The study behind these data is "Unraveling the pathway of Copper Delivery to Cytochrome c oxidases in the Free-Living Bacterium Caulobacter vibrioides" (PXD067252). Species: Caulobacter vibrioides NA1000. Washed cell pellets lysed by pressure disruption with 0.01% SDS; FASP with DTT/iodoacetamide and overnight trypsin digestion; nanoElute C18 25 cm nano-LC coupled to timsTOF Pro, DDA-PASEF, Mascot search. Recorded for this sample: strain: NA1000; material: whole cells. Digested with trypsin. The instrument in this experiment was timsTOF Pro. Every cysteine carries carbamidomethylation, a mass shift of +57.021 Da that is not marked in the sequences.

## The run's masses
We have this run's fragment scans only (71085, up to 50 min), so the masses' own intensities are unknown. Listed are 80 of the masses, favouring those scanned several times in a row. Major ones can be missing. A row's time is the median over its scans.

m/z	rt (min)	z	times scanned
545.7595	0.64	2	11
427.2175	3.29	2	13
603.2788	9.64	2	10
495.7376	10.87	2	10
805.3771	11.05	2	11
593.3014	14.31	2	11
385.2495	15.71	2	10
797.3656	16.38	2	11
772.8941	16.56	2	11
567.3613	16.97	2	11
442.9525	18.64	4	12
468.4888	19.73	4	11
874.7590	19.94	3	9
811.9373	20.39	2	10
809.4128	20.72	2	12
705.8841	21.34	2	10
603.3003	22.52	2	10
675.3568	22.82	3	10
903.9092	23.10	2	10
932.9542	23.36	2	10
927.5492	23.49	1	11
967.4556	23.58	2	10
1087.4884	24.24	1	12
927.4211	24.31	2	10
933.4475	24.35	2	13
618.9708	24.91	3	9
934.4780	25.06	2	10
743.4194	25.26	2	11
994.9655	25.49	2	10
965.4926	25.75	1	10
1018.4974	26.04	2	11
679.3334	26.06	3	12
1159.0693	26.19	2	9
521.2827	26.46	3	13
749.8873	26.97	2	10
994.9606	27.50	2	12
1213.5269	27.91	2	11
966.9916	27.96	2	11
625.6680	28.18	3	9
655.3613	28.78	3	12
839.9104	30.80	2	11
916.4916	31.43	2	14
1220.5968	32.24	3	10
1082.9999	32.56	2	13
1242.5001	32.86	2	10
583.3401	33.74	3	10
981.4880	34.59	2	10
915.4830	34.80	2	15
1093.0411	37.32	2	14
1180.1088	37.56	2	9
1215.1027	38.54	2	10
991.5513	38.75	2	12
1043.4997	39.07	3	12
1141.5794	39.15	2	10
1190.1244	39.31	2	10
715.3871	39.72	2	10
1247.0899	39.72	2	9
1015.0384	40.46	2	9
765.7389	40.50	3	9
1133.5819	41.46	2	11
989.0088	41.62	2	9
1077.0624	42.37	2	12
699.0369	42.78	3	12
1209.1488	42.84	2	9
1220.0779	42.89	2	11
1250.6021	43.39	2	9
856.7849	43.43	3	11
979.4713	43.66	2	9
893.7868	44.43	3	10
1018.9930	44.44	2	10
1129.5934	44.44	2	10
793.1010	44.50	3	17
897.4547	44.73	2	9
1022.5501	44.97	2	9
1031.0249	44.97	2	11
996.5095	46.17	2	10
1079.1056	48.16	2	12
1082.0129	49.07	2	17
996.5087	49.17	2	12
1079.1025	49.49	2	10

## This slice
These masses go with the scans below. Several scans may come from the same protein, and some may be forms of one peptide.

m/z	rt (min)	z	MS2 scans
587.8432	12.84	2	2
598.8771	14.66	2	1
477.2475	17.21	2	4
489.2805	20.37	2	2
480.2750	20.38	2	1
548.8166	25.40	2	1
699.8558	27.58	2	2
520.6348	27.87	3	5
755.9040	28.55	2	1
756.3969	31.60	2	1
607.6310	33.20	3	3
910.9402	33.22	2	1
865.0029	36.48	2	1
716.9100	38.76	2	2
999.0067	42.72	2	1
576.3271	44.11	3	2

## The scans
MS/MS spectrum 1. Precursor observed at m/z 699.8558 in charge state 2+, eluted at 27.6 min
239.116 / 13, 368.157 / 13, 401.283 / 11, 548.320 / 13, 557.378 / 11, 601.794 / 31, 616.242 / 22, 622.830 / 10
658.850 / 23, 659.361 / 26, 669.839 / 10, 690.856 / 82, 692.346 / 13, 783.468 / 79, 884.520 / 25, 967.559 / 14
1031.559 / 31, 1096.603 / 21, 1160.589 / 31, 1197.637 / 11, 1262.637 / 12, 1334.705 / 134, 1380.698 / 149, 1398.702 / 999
What each peak is:
mz,ion
239.116,b2
368.157,b3
401.283,y3
557.378,y5
616.242,b5
690.856,precursor-18^2
783.468,y7
884.520,y8
967.559,y9-64
1031.559,y9
1096.603,y10-64
1160.589,y10
1398.702,precursor
ID: HTEM(+15.99)TPEGVLLR
How sure: firm, 99%
Not ruled out: none

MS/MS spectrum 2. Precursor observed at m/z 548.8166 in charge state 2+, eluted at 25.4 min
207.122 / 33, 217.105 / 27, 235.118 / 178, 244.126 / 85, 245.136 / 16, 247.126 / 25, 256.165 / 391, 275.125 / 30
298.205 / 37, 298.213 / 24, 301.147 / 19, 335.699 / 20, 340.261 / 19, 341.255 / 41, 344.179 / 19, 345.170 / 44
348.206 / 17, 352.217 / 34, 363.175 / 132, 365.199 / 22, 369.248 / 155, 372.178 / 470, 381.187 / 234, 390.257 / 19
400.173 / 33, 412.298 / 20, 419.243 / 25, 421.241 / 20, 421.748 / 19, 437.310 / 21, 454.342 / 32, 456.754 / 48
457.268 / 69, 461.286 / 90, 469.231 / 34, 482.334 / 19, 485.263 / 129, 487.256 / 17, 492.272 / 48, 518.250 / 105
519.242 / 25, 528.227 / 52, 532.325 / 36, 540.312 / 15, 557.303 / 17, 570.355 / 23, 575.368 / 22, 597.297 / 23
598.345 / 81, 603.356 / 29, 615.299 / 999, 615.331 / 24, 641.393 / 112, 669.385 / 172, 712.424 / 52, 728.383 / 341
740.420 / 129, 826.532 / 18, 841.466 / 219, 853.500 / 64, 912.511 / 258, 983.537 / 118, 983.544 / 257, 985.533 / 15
What each peak is:
mz,ion
207.122,internal PH-28
235.118,internal PH
244.126,y2
256.165,b3
275.125,internal HH
298.213,internal ALL
341.255,a4
363.175,y3-18
369.248,b4
372.178,internal PHH
381.187,y3
421.241,y7^2
454.342,a5
456.754,y8^2
461.286,internal LLPH
469.231,internal PHHP
482.334,b5
485.263,internal LPHH
492.272,y9^2
518.250,y4
540.312,precursor-17^2
615.299,y5
728.383,y6
841.466,y7
853.500,b8
912.511,y8
983.544,y9
ID: IAALLPHHPQ
How sure: firm, 99%
Not ruled out: none

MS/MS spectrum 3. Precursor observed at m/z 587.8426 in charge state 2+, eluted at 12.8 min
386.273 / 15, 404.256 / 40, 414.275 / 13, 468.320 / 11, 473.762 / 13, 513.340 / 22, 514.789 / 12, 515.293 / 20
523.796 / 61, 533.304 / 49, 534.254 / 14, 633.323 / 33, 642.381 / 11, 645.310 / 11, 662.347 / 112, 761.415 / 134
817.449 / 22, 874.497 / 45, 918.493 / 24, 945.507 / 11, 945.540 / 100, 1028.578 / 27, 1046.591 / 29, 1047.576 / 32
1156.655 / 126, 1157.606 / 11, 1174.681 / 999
What each peak is:
mz,ion
386.273,a4
404.256,y3
414.275,b4
513.340,b5
514.789,b9^2
515.293,y4-18
523.796,y9^2
533.304,y4
642.381,b6
645.310,y5-17
662.347,y5
761.415,y6
874.497,y7
945.540,y8
1028.578,b9
1046.591,y9
1174.681,precursor
ID: KTAIVEETRK
How sure: firm, 99%
Not ruled out: none

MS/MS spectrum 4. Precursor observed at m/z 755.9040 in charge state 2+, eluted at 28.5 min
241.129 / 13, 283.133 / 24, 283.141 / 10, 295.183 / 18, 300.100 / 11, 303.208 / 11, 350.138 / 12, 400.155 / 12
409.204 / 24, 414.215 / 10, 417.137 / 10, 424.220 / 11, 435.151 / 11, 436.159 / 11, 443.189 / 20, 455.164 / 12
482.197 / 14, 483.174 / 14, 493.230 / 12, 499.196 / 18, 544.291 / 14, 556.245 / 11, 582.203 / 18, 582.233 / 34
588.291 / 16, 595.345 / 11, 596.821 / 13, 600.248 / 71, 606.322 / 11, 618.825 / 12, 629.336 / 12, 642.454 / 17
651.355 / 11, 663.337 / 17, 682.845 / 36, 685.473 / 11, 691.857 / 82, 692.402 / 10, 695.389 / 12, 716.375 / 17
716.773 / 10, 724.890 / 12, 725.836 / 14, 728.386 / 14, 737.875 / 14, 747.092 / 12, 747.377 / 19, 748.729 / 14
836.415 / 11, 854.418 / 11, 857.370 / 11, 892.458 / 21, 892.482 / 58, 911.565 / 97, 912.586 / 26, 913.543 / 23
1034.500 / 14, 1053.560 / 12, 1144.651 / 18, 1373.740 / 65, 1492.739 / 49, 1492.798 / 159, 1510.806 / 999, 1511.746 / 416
What each peak is:
mz,ion
303.208,y2
499.196,b4
582.233,b5-18
600.248,b5
682.845,b12^2
685.473,y6
911.565,y8
1373.740,y12
1510.806,precursor
ID: HTEMTPEGVLLRK
How sure: good, 90%
Not ruled out: none

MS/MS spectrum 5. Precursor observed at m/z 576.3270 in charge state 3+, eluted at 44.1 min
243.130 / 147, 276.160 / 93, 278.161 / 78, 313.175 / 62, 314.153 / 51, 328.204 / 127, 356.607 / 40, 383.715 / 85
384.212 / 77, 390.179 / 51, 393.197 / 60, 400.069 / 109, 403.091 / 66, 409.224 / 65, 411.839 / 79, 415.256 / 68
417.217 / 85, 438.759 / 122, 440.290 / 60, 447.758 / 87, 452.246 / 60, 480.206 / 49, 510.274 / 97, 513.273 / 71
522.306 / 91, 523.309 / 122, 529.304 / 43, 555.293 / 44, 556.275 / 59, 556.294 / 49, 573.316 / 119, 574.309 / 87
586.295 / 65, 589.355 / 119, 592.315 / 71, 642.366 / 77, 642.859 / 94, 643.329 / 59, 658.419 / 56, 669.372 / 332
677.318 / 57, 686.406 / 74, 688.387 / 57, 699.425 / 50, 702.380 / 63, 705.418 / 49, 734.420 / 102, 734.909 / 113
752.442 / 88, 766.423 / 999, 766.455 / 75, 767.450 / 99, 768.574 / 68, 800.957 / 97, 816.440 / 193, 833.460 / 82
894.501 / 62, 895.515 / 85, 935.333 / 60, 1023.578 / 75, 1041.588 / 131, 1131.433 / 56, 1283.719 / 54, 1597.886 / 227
What each peak is:
mz,ion
313.175,b3-18
314.153,b3-17
383.715,y6^2
409.224,y3
447.758,y7^2
522.306,y4
555.293,b5-18
556.275,b5-17
573.316,b5
592.315,internal PFIYA
642.366,y10^2
669.372,y5
734.420,y12^2
766.423,y6
816.440,b7-17
833.460,b7
1041.588,y8
1283.719,y10
ID: KMALELFKPFIYAR
How sure: firm, 99%
Not ruled out: none

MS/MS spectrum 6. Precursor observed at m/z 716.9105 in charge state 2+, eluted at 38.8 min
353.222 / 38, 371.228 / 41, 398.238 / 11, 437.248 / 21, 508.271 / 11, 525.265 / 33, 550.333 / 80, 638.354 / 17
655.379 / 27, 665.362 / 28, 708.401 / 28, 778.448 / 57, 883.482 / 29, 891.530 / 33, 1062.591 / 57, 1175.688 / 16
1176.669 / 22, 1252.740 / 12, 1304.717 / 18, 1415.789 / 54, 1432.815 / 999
What each peak is:
mz,ion
353.222,b3-18
371.228,b3
398.238,internal IGNL
437.248,y3
525.265,b5-17
550.333,y4
638.354,b6-17
655.379,b6
665.362,y5
708.401,precursor-17^2
778.448,y6
883.482,b8
891.530,y7
1062.591,y9
1175.688,y10
1304.717,y11
1432.815,precursor
ID: KEIGNLIDIVYR
How sure: firm, 99%
Not ruled out: none

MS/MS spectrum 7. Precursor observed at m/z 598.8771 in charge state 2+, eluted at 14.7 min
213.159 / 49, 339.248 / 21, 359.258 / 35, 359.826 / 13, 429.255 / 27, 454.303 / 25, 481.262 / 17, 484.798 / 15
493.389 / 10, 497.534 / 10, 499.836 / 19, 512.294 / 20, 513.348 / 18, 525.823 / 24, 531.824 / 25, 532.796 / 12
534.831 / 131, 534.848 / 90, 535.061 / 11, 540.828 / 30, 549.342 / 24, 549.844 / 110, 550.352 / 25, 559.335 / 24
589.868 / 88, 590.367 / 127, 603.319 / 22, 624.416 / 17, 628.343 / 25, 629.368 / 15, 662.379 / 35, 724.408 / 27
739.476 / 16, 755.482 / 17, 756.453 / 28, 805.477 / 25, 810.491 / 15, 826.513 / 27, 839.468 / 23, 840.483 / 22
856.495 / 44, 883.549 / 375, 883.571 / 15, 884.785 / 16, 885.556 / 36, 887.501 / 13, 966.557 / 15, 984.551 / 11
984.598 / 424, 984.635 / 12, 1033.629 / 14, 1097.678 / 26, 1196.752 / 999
What each peak is:
mz,ion
213.159,b2
513.348,y4
525.823,b10^2
540.828,y10-17^2
549.342,y10^2
589.868,precursor-18^2
590.367,precursor-17^2
624.416,y5-17
755.482,y6
826.513,y7
883.549,y8
984.598,y9
1097.678,y10
ID: VITGANKRPLK
How sure: firm, 99%
Not ruled out: none

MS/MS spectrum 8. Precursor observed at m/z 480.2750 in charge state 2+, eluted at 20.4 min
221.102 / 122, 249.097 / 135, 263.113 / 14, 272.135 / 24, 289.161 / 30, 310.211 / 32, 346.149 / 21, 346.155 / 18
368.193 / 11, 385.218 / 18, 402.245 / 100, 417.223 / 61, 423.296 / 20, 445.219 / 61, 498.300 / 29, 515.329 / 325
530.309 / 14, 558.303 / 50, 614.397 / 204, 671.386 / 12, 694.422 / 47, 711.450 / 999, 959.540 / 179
What each peak is:
mz,ion
221.102,a2
249.097,b2
272.135,y2-17
289.161,y2
310.211,internal PVL
346.149,b3
385.218,y3-17
402.245,y3
417.223,a4
423.296,internal PVLL
445.219,b4
498.300,y4-17
515.329,y4
530.309,a5
558.303,b5
614.397,y5
671.386,b6
694.422,y6-17
711.450,y6
959.540,precursor
ID: (-18.01)-EHPVLLNR
How sure: fair, 75%
Not ruled out: something else (speculative, 25%)

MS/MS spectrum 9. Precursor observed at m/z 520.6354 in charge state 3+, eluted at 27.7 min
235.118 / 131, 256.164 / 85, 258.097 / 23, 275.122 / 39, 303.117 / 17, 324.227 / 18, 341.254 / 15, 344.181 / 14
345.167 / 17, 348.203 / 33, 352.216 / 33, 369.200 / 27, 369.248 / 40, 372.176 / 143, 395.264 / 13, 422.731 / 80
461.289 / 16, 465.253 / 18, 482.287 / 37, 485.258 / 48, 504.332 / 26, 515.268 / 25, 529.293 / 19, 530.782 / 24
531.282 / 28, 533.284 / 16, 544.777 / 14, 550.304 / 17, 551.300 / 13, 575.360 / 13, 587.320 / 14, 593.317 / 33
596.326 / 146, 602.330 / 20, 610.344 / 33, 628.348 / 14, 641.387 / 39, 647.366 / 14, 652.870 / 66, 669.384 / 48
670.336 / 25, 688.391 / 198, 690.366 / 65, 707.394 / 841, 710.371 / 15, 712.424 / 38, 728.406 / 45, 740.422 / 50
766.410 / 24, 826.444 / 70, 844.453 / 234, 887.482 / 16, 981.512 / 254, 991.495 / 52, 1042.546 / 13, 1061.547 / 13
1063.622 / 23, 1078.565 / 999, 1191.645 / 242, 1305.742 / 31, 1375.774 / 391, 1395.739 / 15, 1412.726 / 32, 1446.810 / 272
Relative to scan 2, this peptide measures about 463.27 Da heavier. The peaks in common include that scan's b3 and b4. Moved by the same mass: that scan's y2 to 707.394 (y6 here), y3 to 844.453 (y7 here), y4 to 981.512 (y8 here), y5 to 1078.565 (y9 here), y6 to 1191.645 (y10 here).
What each peak is:
mz,ion
235.118,internal PH
256.164,b3
324.227,internal LLP
341.254,a4
348.203,internal LPH
369.200,y3
369.248,b4
372.176,internal PHH
395.264,internal ALLP
422.731,y7^2
461.289,internal LLPH
465.253,y4-17
482.287,y4
485.258,internal LPHH
531.282,y9-17^2
533.284,internal PQIGH
593.317,y5-17
596.326,y10^2
610.344,y5
652.870,y11^2
688.391,y12^2
690.366,y6-17
707.394,y6
710.371,internal PHHPQI
844.453,y7
981.512,y8
1061.547,y9-17
1078.565,y9
1191.645,y10
1375.774,y12
1446.810,y13
ID: IAALLPHHPQIGHR
How sure: firm, 99%
Not ruled out: none

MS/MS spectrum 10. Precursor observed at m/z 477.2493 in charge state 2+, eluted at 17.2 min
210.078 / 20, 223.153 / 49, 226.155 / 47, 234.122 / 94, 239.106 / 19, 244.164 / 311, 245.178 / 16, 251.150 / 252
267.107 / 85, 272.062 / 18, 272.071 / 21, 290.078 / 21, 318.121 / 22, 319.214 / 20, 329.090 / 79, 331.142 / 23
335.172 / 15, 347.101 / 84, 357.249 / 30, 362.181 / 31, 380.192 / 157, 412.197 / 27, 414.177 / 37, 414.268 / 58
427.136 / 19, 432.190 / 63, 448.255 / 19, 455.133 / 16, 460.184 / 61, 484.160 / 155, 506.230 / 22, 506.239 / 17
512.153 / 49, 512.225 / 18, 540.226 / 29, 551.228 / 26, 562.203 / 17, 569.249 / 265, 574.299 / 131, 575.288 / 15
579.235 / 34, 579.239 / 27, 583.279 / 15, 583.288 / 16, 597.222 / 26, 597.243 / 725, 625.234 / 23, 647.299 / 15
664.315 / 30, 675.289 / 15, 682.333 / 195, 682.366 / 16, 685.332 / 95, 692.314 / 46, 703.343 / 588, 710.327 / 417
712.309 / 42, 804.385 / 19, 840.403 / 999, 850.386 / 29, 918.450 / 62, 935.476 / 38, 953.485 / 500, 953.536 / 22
What each peak is:
mz,ion
223.153,a2
226.155,y2-18
244.164,y2
251.150,b2
267.107,internal HE
272.071,internal EC-18
290.078,internal EC
329.090,internal ECG-18
331.142,internal CGL
347.101,internal ECG
357.249,y3
362.181,b3-18
380.192,b3
414.268,y4
427.136,internal HEC
460.184,internal ECGL
484.160,internal HECG
512.225,a4
540.226,b4
569.249,a5
574.299,y5
579.235,b5-18
597.243,b5
682.333,a6
685.332,y6-18
692.314,b6-18
703.343,y6
710.327,b6
840.403,y7
953.485,precursor
ID: LHECGLPK
How sure: firm, 99%
Not ruled out: none

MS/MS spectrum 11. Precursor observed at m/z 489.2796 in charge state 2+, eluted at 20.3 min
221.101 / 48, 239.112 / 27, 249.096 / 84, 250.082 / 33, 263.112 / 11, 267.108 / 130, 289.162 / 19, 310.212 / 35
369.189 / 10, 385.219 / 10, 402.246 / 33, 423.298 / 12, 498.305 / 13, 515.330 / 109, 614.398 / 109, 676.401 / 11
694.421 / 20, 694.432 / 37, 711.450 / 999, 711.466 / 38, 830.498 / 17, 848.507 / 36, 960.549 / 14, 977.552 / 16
What each peak is:
mz,ion
239.112,a2
249.096,b2-18
267.108,b2
289.162,y2
310.212,internal PVL
385.219,y3-17
402.246,y3
423.298,internal PVLL
498.305,y4-17
515.330,y4
614.398,y5
694.421,y6-17
711.450,y6
848.507,y7
977.552,precursor
ID: EHPVLLNR
How sure: firm, 99%
Not ruled out: none

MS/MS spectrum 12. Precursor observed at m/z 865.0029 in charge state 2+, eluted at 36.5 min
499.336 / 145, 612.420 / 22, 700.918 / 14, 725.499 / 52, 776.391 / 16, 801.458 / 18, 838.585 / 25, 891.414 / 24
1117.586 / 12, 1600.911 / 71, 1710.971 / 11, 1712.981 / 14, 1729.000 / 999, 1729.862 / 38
What each peak is:
mz,ion
499.336,y4
612.420,y5
700.918,y12^2
725.499,y6
776.391,b8
838.585,y7
891.414,b9
1117.586,b11
1600.911,y14
1729.000,precursor
ID: AGISFGKDDIIIPVRK
How sure: good, 90%
Not ruled out: none

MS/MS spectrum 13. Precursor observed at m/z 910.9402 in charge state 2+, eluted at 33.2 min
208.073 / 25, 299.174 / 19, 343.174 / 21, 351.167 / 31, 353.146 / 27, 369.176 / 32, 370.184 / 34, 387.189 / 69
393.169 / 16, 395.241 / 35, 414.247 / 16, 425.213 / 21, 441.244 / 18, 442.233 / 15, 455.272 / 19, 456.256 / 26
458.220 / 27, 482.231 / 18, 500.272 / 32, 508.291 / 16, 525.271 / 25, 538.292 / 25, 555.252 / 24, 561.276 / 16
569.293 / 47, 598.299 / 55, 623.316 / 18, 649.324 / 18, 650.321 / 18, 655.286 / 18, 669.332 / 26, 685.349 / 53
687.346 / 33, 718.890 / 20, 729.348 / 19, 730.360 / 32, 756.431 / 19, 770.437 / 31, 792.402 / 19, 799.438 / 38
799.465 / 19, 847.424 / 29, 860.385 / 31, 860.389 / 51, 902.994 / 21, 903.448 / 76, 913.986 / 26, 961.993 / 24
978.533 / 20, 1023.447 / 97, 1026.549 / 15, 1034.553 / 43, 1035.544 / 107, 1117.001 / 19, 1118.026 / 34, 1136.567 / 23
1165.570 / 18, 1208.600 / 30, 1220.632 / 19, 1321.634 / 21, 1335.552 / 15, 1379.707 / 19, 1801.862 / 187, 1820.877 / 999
What each peak is:
mz,ion
369.176,b3-18
387.189,b3
500.272,b4
598.299,y6
685.349,b6
729.348,y7
860.385,y8
1023.447,y9
1321.634,y12
1820.877,precursor
ID: EKEINAIYMMAHSGAR
How sure: good, 90%
Not ruled out: none

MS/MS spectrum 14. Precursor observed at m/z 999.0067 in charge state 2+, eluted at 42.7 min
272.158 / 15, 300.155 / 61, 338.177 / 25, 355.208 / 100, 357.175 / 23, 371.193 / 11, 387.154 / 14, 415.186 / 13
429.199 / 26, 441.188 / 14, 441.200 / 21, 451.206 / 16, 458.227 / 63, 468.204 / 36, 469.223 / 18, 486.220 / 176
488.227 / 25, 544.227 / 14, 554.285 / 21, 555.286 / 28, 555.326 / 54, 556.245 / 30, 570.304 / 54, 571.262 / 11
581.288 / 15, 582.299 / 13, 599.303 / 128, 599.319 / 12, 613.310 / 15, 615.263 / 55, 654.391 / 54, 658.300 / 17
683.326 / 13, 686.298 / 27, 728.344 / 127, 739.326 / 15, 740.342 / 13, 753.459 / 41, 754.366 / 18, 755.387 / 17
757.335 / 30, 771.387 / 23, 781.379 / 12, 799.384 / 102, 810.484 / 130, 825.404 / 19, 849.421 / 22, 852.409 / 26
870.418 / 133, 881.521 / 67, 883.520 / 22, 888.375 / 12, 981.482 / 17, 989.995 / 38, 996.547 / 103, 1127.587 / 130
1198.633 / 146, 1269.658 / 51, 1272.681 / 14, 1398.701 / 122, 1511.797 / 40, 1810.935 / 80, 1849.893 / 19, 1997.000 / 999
What each peak is:
mz,ion
272.158,a3
300.155,b3
338.177,y3-17
355.208,y3
357.175,b4
429.199,internal GEIE
458.227,a5
468.204,b5-18
486.220,b5
555.286,y11-18^2
555.326,y5
581.288,b6-18
599.303,b6
654.391,y6
728.344,b7
753.459,y7
771.387,a8
781.379,b8-18
799.384,b8
810.484,y8
849.421,y17^2
852.409,b9-18
870.418,b9
881.521,y9
989.995,precursor-18^2
996.547,y10
1127.587,y11
1198.633,y12
1269.658,y13
1398.701,y14
1511.797,y15
1810.935,y18
1997.000,precursor
ID: ADLGEIEAAMDAGVVSLHAK
How sure: firm, 99%
Not ruled out: none

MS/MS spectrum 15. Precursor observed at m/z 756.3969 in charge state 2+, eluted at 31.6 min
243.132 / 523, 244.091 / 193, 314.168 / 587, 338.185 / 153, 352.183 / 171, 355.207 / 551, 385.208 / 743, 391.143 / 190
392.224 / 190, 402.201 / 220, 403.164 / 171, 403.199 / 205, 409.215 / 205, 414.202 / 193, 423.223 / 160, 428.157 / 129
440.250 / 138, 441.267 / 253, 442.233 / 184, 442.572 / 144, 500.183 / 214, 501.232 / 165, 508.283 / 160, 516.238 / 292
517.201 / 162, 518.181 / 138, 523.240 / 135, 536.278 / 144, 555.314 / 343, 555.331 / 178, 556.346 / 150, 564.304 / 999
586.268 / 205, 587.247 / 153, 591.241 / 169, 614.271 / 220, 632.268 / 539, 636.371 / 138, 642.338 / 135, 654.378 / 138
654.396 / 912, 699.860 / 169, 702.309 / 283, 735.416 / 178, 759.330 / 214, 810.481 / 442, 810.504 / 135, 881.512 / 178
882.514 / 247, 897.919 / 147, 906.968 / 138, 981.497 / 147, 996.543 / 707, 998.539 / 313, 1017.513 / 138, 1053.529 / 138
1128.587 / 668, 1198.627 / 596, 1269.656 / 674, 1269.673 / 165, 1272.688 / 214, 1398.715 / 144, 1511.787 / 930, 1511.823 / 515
Against scan 14, this peptide measures about 485.22 Da lighter. Shared peaks include that scan's y5, y6, y8, y9, y10, y12, y13 and y14. Shifted by that mass: that scan's b7 to 243.132 (b2 here), b8 to 314.168 (b3 here), b9 to 385.208 (b4 here).
What each peak is:
mz,ion
243.132,b2
244.091,internal DAG
314.168,b3
338.185,y3-17
355.207,y3
385.208,b4
403.164,internal EAAM
441.267,y9^2
555.331,y5
564.304,y11^2
636.371,y6-18
654.396,y6
699.860,y14^2
702.309,b7
759.330,b8
810.481,y8
881.512,y9
996.543,y10
1198.627,y12
1269.656,y13
1398.715,y14
1511.787,precursor
ID: IEAAMDAGVVSLHAK
How sure: firm, 99%
Not ruled out: none

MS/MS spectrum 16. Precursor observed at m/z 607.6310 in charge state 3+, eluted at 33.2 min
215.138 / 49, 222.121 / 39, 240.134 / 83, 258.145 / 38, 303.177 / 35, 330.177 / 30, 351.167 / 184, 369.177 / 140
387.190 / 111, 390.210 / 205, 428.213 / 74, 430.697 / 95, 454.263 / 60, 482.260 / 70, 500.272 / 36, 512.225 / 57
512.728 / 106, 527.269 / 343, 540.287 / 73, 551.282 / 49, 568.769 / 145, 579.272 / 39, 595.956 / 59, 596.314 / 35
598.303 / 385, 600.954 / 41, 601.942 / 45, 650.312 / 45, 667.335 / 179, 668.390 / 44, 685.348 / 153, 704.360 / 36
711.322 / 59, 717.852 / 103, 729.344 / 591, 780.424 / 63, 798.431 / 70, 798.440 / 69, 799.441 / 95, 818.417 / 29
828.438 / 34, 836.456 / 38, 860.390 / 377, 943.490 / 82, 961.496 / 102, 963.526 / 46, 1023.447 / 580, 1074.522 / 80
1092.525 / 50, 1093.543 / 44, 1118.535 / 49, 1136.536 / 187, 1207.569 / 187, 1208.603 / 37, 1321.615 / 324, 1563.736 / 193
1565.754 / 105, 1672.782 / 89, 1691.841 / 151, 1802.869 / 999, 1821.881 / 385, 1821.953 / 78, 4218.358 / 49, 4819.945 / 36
The same neutral mass as scan 13, in a different charge state and at about the same time. The peaks in common include that scan's b3, b4, b6, y6, y7, y8, y9 and y12.
What each peak is:
mz,ion
240.134,b2-18
258.145,b2
303.177,y3
369.177,b3-18
387.190,b3
390.210,y4
428.213,internal EINA
430.697,y8^2
482.260,b4-18
500.272,b4
512.225,y9^2
527.269,y5
568.769,y10^2
598.303,y6
667.335,b6-18
685.348,b6
717.852,y13^2
729.344,y7
780.424,b7-18
798.431,b7
860.390,y8
943.490,b8-18
961.496,b8
1023.447,y9
1074.522,b9-18
1092.525,b9
1118.535,y10-18
1136.536,y10
1207.569,y11
1321.615,y12
1563.736,y14
1691.841,y15
ID: EKEINAIYMMAHSGAR
How sure: firm, 99%
Not ruled out: none

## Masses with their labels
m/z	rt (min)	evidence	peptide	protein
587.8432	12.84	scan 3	KTAIVEETRK	rpoC
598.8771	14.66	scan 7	VITGANKRPLK	rpoC
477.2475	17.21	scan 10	LHECGLPK	rpoC
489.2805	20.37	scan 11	EHPVLLNR	rpoC
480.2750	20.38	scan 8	(-18.01)-EHPVLLNR (uncertain)	rpoC, if the peptide is right
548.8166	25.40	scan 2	IAALLPHHPQ	rpoC
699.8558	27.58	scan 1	HTEM(+15.99)TPEGVLLR	rpoC
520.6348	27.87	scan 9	IAALLPHHPQIGHR	rpoC
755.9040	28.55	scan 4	HTEMTPEGVLLRK	rpoC
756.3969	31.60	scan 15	IEAAMDAGVVSLHAK	rpoC
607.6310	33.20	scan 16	EKEINAIYMMAHSGAR	rpoC
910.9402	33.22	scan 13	EKEINAIYMMAHSGAR	rpoC
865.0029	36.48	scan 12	AGISFGKDDIIIPVRK	rpoC
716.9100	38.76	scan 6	KEIGNLIDIVYR	rpoC
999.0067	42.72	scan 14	ADLGEIEAAMDAGVVSLHAK	rpoC
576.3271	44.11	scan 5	KMALELFKPFIYAR	rpoC

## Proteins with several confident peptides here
- Scans 1, 2, 3, 4, 5, 6, 7, 9, 10, 11, 12, 13, 14, 15 and 16: 14 peptides of DNA-directed RNA polymerase subunit beta' (rpoC, Q9AAU1). These scans cover residues 317-327, 365-386, 420-427, 530-549, 554-566, 577-590, 599-610, 635-659 and 712-727 of its 1396 residues. Scan 8 may belong here too.